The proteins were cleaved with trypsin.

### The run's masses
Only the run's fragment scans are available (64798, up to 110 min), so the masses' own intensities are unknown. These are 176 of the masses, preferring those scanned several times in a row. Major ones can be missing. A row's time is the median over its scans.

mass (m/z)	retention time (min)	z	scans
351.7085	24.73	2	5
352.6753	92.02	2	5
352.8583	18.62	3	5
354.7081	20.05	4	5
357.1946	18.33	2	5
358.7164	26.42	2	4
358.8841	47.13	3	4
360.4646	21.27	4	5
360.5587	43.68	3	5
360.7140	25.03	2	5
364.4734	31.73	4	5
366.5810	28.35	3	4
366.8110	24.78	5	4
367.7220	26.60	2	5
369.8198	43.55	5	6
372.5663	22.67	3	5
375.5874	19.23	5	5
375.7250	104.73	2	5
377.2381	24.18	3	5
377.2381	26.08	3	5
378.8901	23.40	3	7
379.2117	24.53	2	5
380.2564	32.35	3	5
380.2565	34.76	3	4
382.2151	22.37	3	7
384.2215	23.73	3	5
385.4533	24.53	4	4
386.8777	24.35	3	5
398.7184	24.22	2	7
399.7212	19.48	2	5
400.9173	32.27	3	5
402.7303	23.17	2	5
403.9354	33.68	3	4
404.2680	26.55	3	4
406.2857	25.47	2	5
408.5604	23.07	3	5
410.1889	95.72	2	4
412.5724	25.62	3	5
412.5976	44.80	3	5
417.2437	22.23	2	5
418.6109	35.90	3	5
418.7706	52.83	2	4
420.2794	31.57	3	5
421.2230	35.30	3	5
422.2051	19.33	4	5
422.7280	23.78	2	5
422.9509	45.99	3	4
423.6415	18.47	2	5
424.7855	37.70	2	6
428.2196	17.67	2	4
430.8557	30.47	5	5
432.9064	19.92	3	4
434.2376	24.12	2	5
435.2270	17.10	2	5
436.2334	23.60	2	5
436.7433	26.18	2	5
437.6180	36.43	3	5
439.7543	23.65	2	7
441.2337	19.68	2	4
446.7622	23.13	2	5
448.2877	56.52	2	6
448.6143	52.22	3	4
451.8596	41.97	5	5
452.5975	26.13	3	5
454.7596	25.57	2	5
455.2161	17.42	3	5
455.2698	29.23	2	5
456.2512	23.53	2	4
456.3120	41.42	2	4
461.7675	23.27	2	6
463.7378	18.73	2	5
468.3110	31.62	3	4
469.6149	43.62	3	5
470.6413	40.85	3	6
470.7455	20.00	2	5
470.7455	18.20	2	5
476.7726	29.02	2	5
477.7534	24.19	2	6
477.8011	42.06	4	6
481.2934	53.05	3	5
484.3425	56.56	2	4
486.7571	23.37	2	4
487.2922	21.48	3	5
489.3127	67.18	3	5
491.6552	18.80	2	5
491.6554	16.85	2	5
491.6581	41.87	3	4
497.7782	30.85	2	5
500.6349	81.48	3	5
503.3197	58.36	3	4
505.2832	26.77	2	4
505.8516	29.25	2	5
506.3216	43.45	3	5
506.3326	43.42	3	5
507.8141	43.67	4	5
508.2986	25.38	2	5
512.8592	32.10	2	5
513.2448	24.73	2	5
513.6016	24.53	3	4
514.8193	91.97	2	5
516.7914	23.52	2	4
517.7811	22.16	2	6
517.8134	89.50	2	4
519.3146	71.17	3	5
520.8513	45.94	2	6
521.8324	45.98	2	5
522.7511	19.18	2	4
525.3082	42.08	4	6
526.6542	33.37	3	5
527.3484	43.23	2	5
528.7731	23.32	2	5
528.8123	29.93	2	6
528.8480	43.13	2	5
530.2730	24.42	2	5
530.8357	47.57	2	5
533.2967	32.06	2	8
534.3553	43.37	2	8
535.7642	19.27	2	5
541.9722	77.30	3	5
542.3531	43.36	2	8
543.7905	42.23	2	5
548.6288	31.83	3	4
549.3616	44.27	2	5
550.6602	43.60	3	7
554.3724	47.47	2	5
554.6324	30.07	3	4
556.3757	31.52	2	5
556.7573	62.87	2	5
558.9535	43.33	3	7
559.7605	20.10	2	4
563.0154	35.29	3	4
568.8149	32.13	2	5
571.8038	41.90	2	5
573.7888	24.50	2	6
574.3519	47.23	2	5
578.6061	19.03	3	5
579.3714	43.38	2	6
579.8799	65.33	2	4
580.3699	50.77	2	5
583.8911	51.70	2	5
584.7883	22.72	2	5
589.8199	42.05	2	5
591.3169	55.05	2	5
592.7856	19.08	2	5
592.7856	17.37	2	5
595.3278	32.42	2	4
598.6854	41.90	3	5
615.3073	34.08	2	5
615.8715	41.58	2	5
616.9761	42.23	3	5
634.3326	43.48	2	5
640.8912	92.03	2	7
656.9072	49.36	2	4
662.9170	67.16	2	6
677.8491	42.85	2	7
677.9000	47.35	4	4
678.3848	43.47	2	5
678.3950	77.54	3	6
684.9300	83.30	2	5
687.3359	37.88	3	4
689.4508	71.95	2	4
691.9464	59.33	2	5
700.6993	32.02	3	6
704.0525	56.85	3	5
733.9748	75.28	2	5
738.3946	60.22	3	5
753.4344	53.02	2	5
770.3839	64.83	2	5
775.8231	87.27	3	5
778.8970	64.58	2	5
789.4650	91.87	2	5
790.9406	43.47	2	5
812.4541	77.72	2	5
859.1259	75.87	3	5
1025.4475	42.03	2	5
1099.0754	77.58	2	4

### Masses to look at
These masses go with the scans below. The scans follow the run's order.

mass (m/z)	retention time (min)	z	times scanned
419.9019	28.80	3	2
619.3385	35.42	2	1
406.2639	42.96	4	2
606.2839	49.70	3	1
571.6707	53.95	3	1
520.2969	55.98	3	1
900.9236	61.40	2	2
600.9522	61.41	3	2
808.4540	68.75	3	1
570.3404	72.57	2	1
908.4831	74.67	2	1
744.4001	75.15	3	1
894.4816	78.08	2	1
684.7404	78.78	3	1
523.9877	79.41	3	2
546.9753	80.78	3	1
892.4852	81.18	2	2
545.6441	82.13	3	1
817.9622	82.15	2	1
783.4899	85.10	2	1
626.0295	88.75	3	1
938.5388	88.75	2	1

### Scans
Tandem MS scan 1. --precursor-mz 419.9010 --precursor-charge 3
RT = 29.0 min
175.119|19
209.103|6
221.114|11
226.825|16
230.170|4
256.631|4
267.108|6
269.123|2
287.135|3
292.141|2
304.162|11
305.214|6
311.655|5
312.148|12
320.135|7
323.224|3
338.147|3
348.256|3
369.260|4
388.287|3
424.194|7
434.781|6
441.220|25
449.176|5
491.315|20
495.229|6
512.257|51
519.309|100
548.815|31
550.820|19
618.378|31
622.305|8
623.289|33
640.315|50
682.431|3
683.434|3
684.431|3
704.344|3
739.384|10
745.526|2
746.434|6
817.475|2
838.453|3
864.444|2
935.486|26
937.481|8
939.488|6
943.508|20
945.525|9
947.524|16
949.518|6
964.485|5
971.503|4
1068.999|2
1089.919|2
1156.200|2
Annotation: y(1) = 175.119; int(AH) = 209.103; y(3)(2+) = 221.114; y(4)(2+) = 256.631; int(HE) = 267.108; y(2)-17 = 287.135; y(2) = 304.162; intact tag = 305.214; y(5)-18(2+) = 311.655; y(5)-17(2+) = 312.148; int(AHE-18) = 320.135; int(AHE) = 338.147; y(3)-17 = 424.194; y(3) = 441.220; a(2) = 491.315; y(4)-17 = 495.229; y(4) = 512.257; b(2) = 519.309; b(3) = 618.378; y(5)-18 = 622.305; y(5)-17 = 623.289; y(5) = 640.315; y(6) = 739.384; b(4) = 746.434; b(5) = 817.475; y(7) = 838.453
Candidates, best first:
1. [TMTpro]-DVVQAHER, probability 0.99

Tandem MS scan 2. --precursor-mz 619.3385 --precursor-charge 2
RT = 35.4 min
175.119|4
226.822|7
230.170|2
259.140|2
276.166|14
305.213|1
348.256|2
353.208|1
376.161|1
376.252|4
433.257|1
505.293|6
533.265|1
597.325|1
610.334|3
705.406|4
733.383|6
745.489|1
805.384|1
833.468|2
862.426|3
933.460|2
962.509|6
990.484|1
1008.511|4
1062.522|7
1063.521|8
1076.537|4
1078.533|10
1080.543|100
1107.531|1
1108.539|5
Annotation: y(1) = 175.119; y(2)-17 = 259.140; y(2) = 276.166; intact tag = 305.213; a(1) = 348.256; b(1) = 376.252; b(2) = 505.293; y(4) = 533.265; precursor-18(2+) = 610.334; b(4) = 705.406; y(6) = 733.383; b(5) = 833.468; y(7) = 862.426; b(6) = 962.509
Candidates, best first:
1. [TMTpro]-AQ[Deamidated]LSQETR, probability 0.99

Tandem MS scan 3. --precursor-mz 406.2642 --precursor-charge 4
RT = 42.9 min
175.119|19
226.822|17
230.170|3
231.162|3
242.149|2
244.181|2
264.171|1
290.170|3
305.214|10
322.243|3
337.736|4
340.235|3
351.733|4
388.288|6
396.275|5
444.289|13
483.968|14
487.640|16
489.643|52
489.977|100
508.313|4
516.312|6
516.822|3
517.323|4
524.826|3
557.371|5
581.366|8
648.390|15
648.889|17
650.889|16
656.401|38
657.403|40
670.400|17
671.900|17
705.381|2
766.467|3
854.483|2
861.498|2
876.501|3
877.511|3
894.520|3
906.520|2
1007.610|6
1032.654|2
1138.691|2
Annotation: y(1) = 175.119; y(3)(3+) = 226.822; b(1)(2+) = 231.162; intact tag = 305.214; b(3)(2+) = 351.733; y(4)(2+) = 396.275; b(6)(2+) = 508.313; y(6)-17(2+) = 516.312; y(6)(2+) = 524.826; b(2)-17 = 557.371; y(7)(2+) = 581.366
Candidates, best first:
1. [TMTpro]-RLQELAK[TMTpro]R, probability 0.90

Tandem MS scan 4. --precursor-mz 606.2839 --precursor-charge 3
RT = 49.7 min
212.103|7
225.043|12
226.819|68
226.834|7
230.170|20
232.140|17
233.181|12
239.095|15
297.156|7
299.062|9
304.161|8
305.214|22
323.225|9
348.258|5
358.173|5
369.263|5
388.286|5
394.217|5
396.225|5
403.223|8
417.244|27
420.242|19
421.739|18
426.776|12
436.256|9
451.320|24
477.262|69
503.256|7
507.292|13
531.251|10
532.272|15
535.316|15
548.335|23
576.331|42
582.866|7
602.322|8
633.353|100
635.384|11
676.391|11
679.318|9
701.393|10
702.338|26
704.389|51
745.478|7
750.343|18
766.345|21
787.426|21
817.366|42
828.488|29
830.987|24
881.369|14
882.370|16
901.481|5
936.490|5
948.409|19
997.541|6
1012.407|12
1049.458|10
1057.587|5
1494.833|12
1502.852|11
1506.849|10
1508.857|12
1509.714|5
Annotation: y(2) = 304.161; intact tag = 305.214; y(3) = 417.244; b(1) = 420.242; b(2) = 477.262; y(4) = 532.272; a(3) = 548.335; b(3) = 576.331; b(4) = 633.353; a(5) = 676.391; y(6)-64 = 702.338; b(5) = 704.389; y(6) = 766.345; b(6)-18 = 787.426; y(7)-64 = 817.366; y(7) = 881.369; y(7) 13C = 882.370; y(8)-64 = 948.409; y(8) = 1012.407; y(9)-64 = 1049.458
Candidates, best first:
1. [TMTpro]-DGVGATMDSM[Oxidation]DLER, probability 0.98

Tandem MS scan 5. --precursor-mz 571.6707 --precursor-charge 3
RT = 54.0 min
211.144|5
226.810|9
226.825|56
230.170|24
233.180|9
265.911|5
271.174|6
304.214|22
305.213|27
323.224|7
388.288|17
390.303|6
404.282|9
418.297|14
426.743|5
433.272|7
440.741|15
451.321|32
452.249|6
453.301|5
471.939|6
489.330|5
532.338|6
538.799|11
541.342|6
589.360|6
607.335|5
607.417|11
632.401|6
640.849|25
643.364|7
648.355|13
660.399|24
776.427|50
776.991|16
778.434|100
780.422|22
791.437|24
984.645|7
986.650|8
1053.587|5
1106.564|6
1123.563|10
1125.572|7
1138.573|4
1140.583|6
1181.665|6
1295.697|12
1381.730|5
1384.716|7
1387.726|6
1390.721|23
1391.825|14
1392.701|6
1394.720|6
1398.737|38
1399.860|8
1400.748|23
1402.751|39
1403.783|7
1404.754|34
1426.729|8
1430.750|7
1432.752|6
Annotation: y(2)(2+) = 304.214; intact tag = 305.213; a(1) = 390.303; b(1) = 418.297; y(1) = 451.321; b(2) = 532.338; b(3) = 589.360; y(2) = 607.417; a(4) = 632.401; b(4)-17 = 643.364; y(9)(2+) = 648.355; b(4) = 660.399; b(5) = 791.437; y(6) = 1053.587; b(8) = 1106.564; y(8) = 1181.665; y(9) = 1295.697
Candidates, best first:
1. [TMTpro]-LNGAMISDRK[TMTpro], probability 0.99

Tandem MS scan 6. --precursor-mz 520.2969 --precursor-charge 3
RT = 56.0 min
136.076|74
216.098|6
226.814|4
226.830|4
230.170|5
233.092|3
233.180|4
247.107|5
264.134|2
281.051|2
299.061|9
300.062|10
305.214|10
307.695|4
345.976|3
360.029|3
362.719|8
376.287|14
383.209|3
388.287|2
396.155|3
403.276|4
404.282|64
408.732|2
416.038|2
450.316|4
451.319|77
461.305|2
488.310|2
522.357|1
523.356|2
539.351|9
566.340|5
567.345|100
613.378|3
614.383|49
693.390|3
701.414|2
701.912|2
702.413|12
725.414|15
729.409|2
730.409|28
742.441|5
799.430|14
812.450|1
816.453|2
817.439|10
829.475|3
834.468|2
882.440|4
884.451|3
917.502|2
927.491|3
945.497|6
Annotation: imm. Y = 136.076; int(SQ) = 216.098; intact tag = 305.214; y(2)(2+) = 307.695; a(1) = 376.287; b(1) = 404.282; y(1) = 451.319; a(2) = 539.351; b(2) = 567.345; y(2) = 614.383; a(3) = 702.413; y(3)-17 = 725.414; b(3) = 730.409; y(3) = 742.441; b(4)-18 = 799.430; y(4)-17 = 812.450; b(4) = 817.439; y(4) = 829.475; a(5) = 917.502; b(5)-18 = 927.491; b(5) = 945.497
Candidates, best first:
1. [TMTpro]-VYYSQYK[TMTpro], probability 0.99

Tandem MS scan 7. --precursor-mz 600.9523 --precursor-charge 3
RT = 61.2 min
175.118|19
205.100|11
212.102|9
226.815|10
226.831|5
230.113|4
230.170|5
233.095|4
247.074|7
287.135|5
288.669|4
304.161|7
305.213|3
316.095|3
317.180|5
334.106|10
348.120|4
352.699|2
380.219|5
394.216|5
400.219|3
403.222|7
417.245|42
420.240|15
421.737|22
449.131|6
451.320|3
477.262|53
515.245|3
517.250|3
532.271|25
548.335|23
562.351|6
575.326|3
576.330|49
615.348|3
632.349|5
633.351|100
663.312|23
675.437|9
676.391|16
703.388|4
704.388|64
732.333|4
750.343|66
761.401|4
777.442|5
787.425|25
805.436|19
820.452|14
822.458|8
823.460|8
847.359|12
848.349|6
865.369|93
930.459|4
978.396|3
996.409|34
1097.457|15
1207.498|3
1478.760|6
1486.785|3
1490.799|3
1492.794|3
Compared with scan 4, this peptide measures about 15.99 Da lighter. Shared peaks include that scan's b(1), b(2), b(3), b(4), b(5), y(2), y(3) and y(4). Shifted by that mass: that scan's y(6) to 750.343, y(7) to 865.369, y(8) to 996.409.
Annotation: y(1) = 175.118; int(TM-28) = 205.100; int(GAT-18) = 212.102; int(GAT) = 230.113; int(TM) = 233.095; int(MD) = 247.074; y(2)-17 = 287.135; y(2) = 304.161; intact tag = 305.213; int(MDS-18) = 316.095; int(MDS) = 334.106; int(TMD) = 348.120; y(3)-17 = 400.219; y(3) = 417.245; b(1) = 420.240; int(DSMD) = 449.131; b(2) = 477.262; y(4)-17 = 515.245; y(4) = 532.271; a(3) = 548.335; b(3) = 576.330; b(4) = 633.351; y(5) = 663.312; a(5) = 676.391; b(5) = 704.388; y(6)-18 = 732.333; y(6) = 750.343; a(6) = 777.442; b(6)-18 = 787.425; b(6) = 805.436; y(7)-18 = 847.359; y(7)-17 = 848.349; y(7) = 865.369; y(8)-18 = 978.396; y(8) = 996.409; y(9) = 1097.457; y(11)-18 = 1207.498
Candidates, best first:
1. [TMTpro]-DGVGATMDSMDLER, probability 0.99

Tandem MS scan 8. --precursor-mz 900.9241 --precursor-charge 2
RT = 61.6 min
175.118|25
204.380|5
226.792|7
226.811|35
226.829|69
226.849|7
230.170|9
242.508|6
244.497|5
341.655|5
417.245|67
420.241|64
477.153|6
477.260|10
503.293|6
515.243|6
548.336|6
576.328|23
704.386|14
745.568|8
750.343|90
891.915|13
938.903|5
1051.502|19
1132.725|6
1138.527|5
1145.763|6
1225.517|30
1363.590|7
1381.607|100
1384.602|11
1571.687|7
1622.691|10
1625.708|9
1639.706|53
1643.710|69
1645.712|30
Same neutral mass as scan 7, in a different charge state and at about the same time. Recurring here: scan 7's b(1), b(2), b(3), b(5), y(1), y(3) and y(6).
Annotation: y(1) = 175.118; y(3) = 417.245; b(1) = 420.241; b(2) = 477.260; y(4)-17 = 515.243; a(3) = 548.336; b(3) = 576.328; b(5) = 704.386; y(6) = 750.343; precursor-18(2+) = 891.915; b(8) = 1051.502; b(9) = 1138.527; y(11) = 1225.517; y(13)-18 = 1363.590; y(13) = 1381.607; b(11) = 1384.602
Candidates, best first:
1. [TMTpro]-DGVGATMDSMDLER, probability 0.99

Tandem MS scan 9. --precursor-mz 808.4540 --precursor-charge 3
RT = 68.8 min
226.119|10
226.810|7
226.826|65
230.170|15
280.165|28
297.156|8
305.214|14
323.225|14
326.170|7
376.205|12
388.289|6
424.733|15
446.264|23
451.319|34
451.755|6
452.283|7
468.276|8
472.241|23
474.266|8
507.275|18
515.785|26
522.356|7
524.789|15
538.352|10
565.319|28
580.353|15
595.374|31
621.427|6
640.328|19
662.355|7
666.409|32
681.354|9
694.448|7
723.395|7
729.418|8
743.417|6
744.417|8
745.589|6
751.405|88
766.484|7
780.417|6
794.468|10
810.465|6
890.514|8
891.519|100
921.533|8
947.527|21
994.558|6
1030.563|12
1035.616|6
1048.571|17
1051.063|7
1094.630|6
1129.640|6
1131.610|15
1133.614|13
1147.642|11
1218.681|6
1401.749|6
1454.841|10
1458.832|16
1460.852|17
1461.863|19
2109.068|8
Annotation: int(PQ) = 226.119; int(PQA) = 297.156; intact tag = 305.214; y(6)(2+) = 446.264; y(1) = 451.319; b(1) = 452.283; y(2) = 538.352; y(3) = 595.374; y(4) = 666.409; b(4) = 751.405; y(5) = 794.468; y(6) = 891.519; b(6) = 947.527; b(7)-18 = 1030.563; b(7) = 1048.571; b(8)-18 = 1129.640; b(8) = 1147.642; b(9) = 1218.681; b(11)-18 = 1401.749; y(12)-18 = 1458.832
Candidates, best first:
1. [TMTpro]-FQGNPVTVANSIPQAGSK[TMTpro], probability 0.99

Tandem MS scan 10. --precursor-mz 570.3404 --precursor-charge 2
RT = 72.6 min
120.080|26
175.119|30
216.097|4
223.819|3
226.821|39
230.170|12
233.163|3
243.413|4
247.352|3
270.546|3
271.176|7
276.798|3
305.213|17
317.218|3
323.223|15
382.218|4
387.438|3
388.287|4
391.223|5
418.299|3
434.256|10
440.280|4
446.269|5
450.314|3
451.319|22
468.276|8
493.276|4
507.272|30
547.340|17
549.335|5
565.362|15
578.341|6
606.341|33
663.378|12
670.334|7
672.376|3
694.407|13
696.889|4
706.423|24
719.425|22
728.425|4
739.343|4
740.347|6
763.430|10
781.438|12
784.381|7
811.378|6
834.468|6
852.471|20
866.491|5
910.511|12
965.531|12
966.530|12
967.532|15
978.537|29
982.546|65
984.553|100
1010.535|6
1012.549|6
Annotation: imm. F = 120.080; y(1) = 175.119; y(2)-17 = 271.176; intact tag = 305.213; b(1) = 434.256; y(4) = 446.269; b(2) = 547.340; b(3) = 694.407; y(6) = 706.423; b(4)-18 = 763.430; b(4) = 781.438; b(5)-18 = 834.468; b(5) = 852.471
Candidates, best first:
1. [TMTpro]-ELFSALR, probability 0.98

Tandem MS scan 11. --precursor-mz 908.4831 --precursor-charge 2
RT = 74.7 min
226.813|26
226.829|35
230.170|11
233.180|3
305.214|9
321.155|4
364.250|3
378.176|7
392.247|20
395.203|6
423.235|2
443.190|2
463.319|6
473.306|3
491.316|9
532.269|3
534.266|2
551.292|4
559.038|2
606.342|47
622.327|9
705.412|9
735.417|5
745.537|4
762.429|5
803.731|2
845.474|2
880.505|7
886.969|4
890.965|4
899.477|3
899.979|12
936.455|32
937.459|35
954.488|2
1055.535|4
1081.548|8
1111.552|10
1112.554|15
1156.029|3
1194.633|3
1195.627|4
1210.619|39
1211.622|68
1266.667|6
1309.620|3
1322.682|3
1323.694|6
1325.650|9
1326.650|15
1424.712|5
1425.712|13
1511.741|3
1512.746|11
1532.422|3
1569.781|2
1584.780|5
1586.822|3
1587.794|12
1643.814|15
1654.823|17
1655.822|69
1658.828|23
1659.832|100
Annotation: intact tag = 305.214; y(2)-17 = 321.155; a(1) = 364.250; y(3)-17 = 378.176; b(1) = 392.247; y(3) = 395.203; a(2) = 463.319; b(2)-18 = 473.306; b(2) = 491.316; y(5)-17 = 534.266; y(5) = 551.292; b(3) = 606.342; y(6) = 622.327; b(4) = 705.412; y(7) = 735.417; b(5) = 762.429; b(6)-18 = 845.474; precursor-18(2+) = 899.477; precursor-17(2+) = 899.979; y(8)-17 = 936.455; y(8)-17 13C = 937.459; b(7) = 1081.548; y(10) = 1111.552; b(8) = 1194.633; y(11) = 1210.619; b(10) = 1322.682; y(12) = 1325.650; y(12) 13C = 1326.650; y(13) = 1424.712
Candidates, best first:
1. [TMTpro]-SVDVGTW[Dioxidation]IAGVGYR, probability 0.90

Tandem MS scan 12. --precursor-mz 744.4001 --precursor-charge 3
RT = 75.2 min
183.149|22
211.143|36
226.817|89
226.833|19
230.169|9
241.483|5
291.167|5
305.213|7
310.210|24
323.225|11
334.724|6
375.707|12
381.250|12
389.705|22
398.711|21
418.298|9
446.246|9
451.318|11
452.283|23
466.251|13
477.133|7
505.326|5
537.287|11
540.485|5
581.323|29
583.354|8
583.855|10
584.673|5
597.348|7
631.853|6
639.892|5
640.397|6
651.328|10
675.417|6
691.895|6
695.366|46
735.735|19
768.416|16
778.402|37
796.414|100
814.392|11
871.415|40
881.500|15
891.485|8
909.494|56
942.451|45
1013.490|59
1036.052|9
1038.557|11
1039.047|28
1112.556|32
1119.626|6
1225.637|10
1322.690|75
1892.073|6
Annotation: int(IP-28) = 183.149; int(IP) = 211.143; intact tag = 305.213; int(PLV) = 310.210; int(PLVA) = 381.250; b(1) = 452.283; y(4) = 466.251; y(5) = 537.287; b(2) = 581.323; y(6) = 651.328; b(3) = 695.366; a(4) = 768.416; b(4)-18 = 778.402; b(4) = 796.414; y(7) = 814.392; y(8) = 871.415; a(5) = 881.500; b(5)-18 = 891.485; b(5) = 909.494; y(9) = 942.451; y(10) = 1013.490; y(11) = 1112.556; b(7) = 1119.626; y(12) = 1225.637; y(13) = 1322.690
Candidates, best first:
1. [TMTpro]-FENTIPLVAAGYNAGPHR, probability 0.99

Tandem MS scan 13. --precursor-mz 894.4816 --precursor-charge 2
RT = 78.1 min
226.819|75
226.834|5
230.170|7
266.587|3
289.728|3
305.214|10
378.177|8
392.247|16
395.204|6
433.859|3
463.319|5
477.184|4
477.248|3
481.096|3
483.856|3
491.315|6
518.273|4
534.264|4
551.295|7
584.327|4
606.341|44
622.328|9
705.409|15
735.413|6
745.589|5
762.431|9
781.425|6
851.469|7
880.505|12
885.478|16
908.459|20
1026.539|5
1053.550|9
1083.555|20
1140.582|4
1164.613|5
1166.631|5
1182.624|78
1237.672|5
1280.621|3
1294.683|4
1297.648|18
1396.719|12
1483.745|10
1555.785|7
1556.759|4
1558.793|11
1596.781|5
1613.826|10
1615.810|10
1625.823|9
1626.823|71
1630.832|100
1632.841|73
Relative to scan 11, this peptide measures about 28.00 Da lighter. Recurring here: scan 11's b(2), b(3), b(4), b(5), y(3), y(5), y(6) and y(7). Moved by the same mass: scan 11's b(7) to 1053.550, b(8) to 1166.631, b(10) to 1294.683, y(10) to 1083.555, y(11) to 1182.624.
Annotation: intact tag = 305.214; y(3)-17 = 378.177; b(1) = 392.247; y(3) = 395.204; a(2) = 463.319; y(4)-17 = 477.248; b(2) = 491.315; y(5)-17 = 534.264; y(5) = 551.295; b(3) = 606.341; y(6) = 622.328; b(4) = 705.409; y(7) = 735.413; b(5) = 762.431; precursor-18(2+) = 885.478; y(8)-17 = 908.459; y(9) = 1026.539; b(7) = 1053.550; y(10) = 1083.555; y(11)-18 = 1164.613; b(8) = 1166.631; y(11) = 1182.624; b(9) = 1237.672; y(12)-17 = 1280.621; b(10) = 1294.683; y(12) = 1297.648; y(13) = 1396.719
Candidates, best first:
1. [TMTpro]-SVDVGTW[Trp->Kynurenin]IAGVGYR, probability 0.90

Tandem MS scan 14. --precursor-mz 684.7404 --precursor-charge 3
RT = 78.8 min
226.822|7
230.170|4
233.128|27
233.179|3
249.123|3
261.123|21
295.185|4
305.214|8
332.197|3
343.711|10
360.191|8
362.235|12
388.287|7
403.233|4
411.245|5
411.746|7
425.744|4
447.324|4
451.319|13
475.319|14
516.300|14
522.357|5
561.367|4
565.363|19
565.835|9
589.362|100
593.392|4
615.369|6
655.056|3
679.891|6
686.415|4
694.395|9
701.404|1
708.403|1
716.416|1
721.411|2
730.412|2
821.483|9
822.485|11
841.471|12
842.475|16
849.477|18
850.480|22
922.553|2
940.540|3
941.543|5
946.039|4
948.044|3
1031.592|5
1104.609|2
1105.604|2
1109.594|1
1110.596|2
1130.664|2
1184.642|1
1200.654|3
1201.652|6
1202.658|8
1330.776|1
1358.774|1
Annotation: intact tag = 305.214; b(6)(2+) = 516.300; y(2) = 522.357; b(7)(2+) = 565.835; y(3) = 593.392; b(8)(2+) = 615.369; b(9)(2+) = 679.891; b(3)-17 = 701.404; b(10)-18(2+) = 721.411; b(10)(2+) = 730.412; y(6) = 922.553; b(6) = 1031.592; b(7) = 1130.664; a(9) = 1330.776; b(9) = 1358.774
Candidates, best first:
1. [TMTpro]-RWALAEVVETAK[TMTpro]A, probability 0.90
Probable co-eluting peptide: [TMTpro]-GINPYPYVFENK[TMTpro]/3 at m/z 683.72, with y(1) = 451.319; b(2) = 475.319; y(2) = 565.363; b(3) = 589.362; b(4) = 686.415; y(4) = 841.471; b(5) = 849.477; y(5) = 940.540; b(7) = 1109.594; y(7) = 1200.654

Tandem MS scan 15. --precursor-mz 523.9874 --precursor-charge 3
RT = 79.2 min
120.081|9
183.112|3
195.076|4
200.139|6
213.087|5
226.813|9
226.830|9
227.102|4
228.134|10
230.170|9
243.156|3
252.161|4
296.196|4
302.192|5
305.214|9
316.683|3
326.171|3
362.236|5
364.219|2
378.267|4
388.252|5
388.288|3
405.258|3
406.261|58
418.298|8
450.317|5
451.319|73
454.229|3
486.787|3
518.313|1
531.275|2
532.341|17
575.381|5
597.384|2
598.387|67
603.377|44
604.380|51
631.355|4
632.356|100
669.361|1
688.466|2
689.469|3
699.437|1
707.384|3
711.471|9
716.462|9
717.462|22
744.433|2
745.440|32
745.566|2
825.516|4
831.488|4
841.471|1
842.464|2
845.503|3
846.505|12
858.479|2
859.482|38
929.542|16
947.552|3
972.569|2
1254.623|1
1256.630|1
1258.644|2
Annotation: imm. F = 120.081; int(LN-28) = 200.139; int(PE) = 227.102; int(LN) = 228.134; intact tag = 305.214; a(1) = 378.267; b(1) = 406.261; y(1) = 451.319; int(PELN) = 454.229; precursor-17(3+) = 518.313; y(2) = 598.387; b(3) = 632.356; y(3) = 711.471; b(4) = 745.440; y(4) = 825.516; a(5) = 831.488; b(5)-18 = 841.471; b(5)-17 = 842.464; b(5) = 859.482; b(6) = 972.569
Candidates, best first:
1. [TMTpro]-TPELNLFK[TMTpro], probability 0.99

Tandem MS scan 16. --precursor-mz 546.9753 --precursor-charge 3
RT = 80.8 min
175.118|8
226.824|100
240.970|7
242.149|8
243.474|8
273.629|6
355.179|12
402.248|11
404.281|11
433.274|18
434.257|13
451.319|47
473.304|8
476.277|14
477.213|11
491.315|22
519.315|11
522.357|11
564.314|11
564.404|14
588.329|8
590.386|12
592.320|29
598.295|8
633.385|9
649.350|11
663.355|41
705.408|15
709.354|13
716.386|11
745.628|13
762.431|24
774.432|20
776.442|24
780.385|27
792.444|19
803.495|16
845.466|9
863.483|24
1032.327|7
Annotation: y(1) = 175.118; y(3) = 402.248; b(1) = 404.281; b(2)-18 = 473.304; b(2) = 491.315; b(3) = 590.386; y(4) = 592.320; y(5) = 663.355; b(4) = 705.408; b(5)-18 = 774.432; y(6) = 776.442; b(5) = 792.444; b(6)-18 = 845.466; b(6) = 863.483
Candidates, best first:
1. [TMTpro]-VSVDSALAW[Trp->Kynurenin]VQR, probability 0.90

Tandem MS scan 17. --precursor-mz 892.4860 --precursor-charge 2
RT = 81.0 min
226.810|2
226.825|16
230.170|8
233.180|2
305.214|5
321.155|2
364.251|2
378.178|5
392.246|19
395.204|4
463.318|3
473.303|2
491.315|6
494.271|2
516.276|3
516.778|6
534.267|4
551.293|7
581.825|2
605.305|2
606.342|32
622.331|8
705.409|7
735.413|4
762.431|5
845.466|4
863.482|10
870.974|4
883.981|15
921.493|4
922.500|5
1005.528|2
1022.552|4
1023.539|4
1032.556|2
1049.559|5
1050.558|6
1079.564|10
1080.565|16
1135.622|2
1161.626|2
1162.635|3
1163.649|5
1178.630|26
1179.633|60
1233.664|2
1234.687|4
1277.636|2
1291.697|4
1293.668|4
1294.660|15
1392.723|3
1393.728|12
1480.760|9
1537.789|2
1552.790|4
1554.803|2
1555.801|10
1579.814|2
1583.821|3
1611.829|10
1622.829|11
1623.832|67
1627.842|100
Relative to scan 13, the neutral mass is about 3.99 Da lighter. Recurring here: that scan's b(2), b(3), b(4), b(5), y(3), y(5), y(6) and y(7). Moved by the same mass: scan 13's b(7) to 1049.559, b(8) to 1162.635, y(10) to 1079.564, y(11) to 1178.630, y(12) to 1293.668.
Annotation: intact tag = 305.214; y(2)-17 = 321.155; a(1) = 364.251; y(3)-17 = 378.178; b(1) = 392.246; y(3) = 395.204; a(2) = 463.318; b(2)-18 = 473.303; b(2) = 491.315; y(4) = 494.271; y(5)-17 = 534.267; y(5) = 551.293; y(6)-17 = 605.305; b(3) = 606.342; y(6) = 622.331; b(4) = 705.409; y(7) = 735.413; b(5) = 762.431; b(6)-18 = 845.466; b(6) = 863.482; y(8) = 921.493; b(7) = 1049.559; b(7) 13C = 1050.558; y(10) = 1079.564; b(8) = 1162.635; y(11) = 1178.630; y(12) = 1293.668; y(13) = 1392.723
Candidates, best first:
1. [TMTpro]-SVDVGTWIAGVGYR, probability 0.99

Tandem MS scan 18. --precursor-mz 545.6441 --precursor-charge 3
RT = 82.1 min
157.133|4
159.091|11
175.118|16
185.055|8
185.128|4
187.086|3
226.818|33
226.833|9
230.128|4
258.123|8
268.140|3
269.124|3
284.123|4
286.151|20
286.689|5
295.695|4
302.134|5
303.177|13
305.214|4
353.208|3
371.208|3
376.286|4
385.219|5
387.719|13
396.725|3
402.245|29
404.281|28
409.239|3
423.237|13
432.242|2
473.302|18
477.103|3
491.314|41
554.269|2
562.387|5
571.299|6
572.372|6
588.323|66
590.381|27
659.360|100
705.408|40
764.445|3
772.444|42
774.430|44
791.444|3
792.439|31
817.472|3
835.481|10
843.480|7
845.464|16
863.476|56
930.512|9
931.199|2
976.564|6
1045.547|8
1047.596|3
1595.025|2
Against scan 16, this peptide measures about 3.99 Da lighter. Shared peaks include that scan's b(1), b(2), b(3), b(4), b(5), b(6), y(1) and y(3). Shifted by that mass: that scan's y(4) to 588.323, y(5) to 659.360, y(6) to 772.444.
Annotation: int(AL-28) = 157.133; imm. W = 159.091; y(1) = 175.118; int(AL) = 185.128; int(AW-28) = 230.128; int(AW) = 258.123; int(SVD-18) = 284.123; y(2)-17 = 286.151; int(SVD) = 302.134; y(2) = 303.177; intact tag = 305.214; int(LAW) = 371.208; a(1) = 376.286; y(3)-17 = 385.219; y(3) = 402.245; b(1) = 404.281; b(2)-18 = 473.302; b(2) = 491.314; a(3) = 562.387; y(4)-17 = 571.299; b(3)-18 = 572.372; y(4) = 588.323; b(3) = 590.381; y(5) = 659.360; b(4) = 705.408; a(5) = 764.445; y(6) = 772.444; b(5)-18 = 774.430; b(5) = 792.439; a(6) = 835.481; y(7) = 843.480; b(6)-18 = 845.464; b(6) = 863.476; y(8) = 930.512; b(7) = 976.564; y(9) = 1045.547; b(8) = 1047.596
Candidates, best first:
1. [TMTpro]-VSVDSALAWVQR, probability 0.99

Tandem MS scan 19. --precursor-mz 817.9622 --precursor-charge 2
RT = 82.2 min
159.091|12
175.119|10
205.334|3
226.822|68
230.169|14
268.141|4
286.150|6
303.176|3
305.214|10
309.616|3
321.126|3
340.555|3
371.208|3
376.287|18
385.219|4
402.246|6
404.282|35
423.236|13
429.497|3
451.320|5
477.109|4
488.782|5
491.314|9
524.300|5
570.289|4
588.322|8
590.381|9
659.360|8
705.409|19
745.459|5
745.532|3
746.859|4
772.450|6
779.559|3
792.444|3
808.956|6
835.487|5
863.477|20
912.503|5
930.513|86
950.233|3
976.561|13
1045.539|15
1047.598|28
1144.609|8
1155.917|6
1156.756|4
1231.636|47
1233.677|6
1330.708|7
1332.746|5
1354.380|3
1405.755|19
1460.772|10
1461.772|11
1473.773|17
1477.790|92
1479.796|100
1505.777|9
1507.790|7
Same neutral mass as scan 18, at another charge and at about the same time. Shared peaks include that scan's y(1), y(2), y(3), y(4), y(5), y(6), y(8) and y(9).
Annotation: imm. W = 159.091; y(1) = 175.119; y(2)-17 = 286.150; y(2) = 303.176; intact tag = 305.214; int(LAW) = 371.208; a(1) = 376.287; y(3)-17 = 385.219; y(3) = 402.246; b(1) = 404.282; b(2) = 491.314; y(4) = 588.322; b(3) = 590.381; y(5) = 659.360; b(4) = 705.409; y(6) = 772.450; b(5) = 792.444; precursor-18(2+) = 808.956; a(6) = 835.487; b(6) = 863.477; y(8)-18 = 912.503; y(8) = 930.513; b(7) = 976.561; y(9) = 1045.539; b(8) = 1047.598; y(10) = 1144.609; y(11) = 1231.636; b(9) = 1233.677; b(10) = 1332.746
Candidates, best first:
1. [TMTpro]-VSVDSALAWVQR, probability 0.99

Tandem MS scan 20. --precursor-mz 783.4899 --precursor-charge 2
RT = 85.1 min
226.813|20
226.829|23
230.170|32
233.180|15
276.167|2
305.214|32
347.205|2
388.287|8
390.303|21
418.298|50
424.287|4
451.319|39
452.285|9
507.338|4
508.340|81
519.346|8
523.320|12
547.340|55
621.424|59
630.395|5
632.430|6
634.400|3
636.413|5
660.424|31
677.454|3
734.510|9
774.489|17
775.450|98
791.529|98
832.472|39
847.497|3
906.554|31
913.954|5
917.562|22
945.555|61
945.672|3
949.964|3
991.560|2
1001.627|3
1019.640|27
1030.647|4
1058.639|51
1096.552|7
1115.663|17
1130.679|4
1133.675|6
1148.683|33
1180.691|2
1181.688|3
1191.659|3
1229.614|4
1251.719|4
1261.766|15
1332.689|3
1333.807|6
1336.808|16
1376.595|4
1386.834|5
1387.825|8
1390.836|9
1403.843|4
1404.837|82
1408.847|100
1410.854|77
Annotation: intact tag = 305.214; a(1) = 390.303; b(1) = 418.298; y(1) = 451.319; y(2) = 508.340; a(2) = 519.346; b(2) = 547.340; y(3) = 621.424; a(3) = 632.430; b(3) = 660.424; y(4) = 734.510; precursor-18(2+) = 774.489; b(4) = 775.450; y(5) = 791.529; b(5) = 832.472; y(6) = 906.554; a(6) = 917.562; b(6) = 945.555; y(7)-18 = 1001.627; y(7) = 1019.640; a(7) = 1030.647; b(7) = 1058.639; b(8) = 1115.663; y(8)-18 = 1130.679; y(8) = 1148.683
Candidates, best first:
1. [TMTpro]-LELDGLLGK[TMTpro], probability 0.50
2. [TMTpro]-LELDGILGK[TMTpro], probability 0.50
Mass alone cannot separate the I and L versions.

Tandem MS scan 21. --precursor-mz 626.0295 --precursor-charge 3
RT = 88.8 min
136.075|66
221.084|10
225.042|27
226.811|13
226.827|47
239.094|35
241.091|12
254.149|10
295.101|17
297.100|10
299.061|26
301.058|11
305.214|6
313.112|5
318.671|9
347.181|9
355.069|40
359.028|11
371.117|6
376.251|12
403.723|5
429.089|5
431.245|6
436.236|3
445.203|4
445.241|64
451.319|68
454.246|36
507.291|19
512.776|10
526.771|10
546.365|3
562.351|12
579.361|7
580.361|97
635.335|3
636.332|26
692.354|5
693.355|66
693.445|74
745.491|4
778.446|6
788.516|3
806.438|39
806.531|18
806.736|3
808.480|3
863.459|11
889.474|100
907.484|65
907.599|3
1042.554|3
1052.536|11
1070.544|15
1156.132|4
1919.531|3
Annotation: imm. Y = 136.075; intact tag = 305.214; b(1) = 376.251; y(1) = 451.319; b(2) = 507.291; y(2)-18 = 562.351; y(2) = 580.361; b(3) = 636.332; b(4) = 693.355; y(3) = 693.445; a(5) = 778.446; y(4)-18 = 788.516; b(5) = 806.438; y(4) = 806.531; b(6)-18 = 889.474; b(6) = 907.484; a(7) = 1042.554; b(7)-18 = 1052.536; b(7) = 1070.544
Candidates, best first:
1. [TMTpro]-AMEGLTYLLEK[TMTpro], probability 0.99

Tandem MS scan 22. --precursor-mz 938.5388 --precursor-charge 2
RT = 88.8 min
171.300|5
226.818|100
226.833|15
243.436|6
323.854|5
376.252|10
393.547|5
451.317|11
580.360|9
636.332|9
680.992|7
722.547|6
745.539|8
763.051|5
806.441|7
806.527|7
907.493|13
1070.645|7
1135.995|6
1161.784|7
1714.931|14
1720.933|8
Same neutral mass as scan 21, in a different charge state and at about the same time. Shared peaks include scan 21's b(1), b(3), b(5), b(6), y(1), y(2) and y(4).
Annotation: b(1) = 376.252; y(1) = 451.317; y(2) = 580.360; b(3) = 636.332; b(5) = 806.441; y(4) = 806.527; b(6) = 907.493; y(6) = 1070.645
Candidates, best first:
1. [TMTpro]-AMEGLTYLLEK[TMTpro], probability 0.99

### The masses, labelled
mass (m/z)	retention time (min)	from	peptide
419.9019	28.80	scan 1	[TMTpro]-DVVQAHER
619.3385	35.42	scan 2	[TMTpro]-AQ[Deamidated]LSQETR
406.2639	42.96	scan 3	[TMTpro]-RLQELAK[TMTpro]R
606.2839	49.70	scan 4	[TMTpro]-DGVGATMDSM[Oxidation]DLER
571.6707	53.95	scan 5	[TMTpro]-LNGAMISDRK[TMTpro]
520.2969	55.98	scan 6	[TMTpro]-VYYSQYK[TMTpro]
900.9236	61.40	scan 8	[TMTpro]-DGVGATMDSMDLER
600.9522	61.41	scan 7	[TMTpro]-DGVGATMDSMDLER
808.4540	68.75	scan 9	[TMTpro]-FQGNPVTVANSIPQAGSK[TMTpro]
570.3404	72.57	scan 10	[TMTpro]-ELFSALR
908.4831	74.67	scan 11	[TMTpro]-SVDVGTW[Dioxidation]IAGVGYR
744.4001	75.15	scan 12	[TMTpro]-FENTIPLVAAGYNAGPHR
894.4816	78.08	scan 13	[TMTpro]-SVDVGTW[Trp->Kynurenin]IAGVGYR
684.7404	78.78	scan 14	[TMTpro]-RWALAEVVETAK[TMTpro]A
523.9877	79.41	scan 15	[TMTpro]-TPELNLFK[TMTpro]
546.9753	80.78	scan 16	[TMTpro]-VSVDSALAW[Trp->Kynurenin]VQR
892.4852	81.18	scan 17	[TMTpro]-SVDVGTWIAGVGYR
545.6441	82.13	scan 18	[TMTpro]-VSVDSALAWVQR
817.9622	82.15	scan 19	[TMTpro]-VSVDSALAWVQR
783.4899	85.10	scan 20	[TMTpro]-LELDGLLGK[TMTpro] (I or L uncertain)
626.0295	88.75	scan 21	[TMTpro]-AMEGLTYLLEK[TMTpro]
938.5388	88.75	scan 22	[TMTpro]-AMEGLTYLLEK[TMTpro]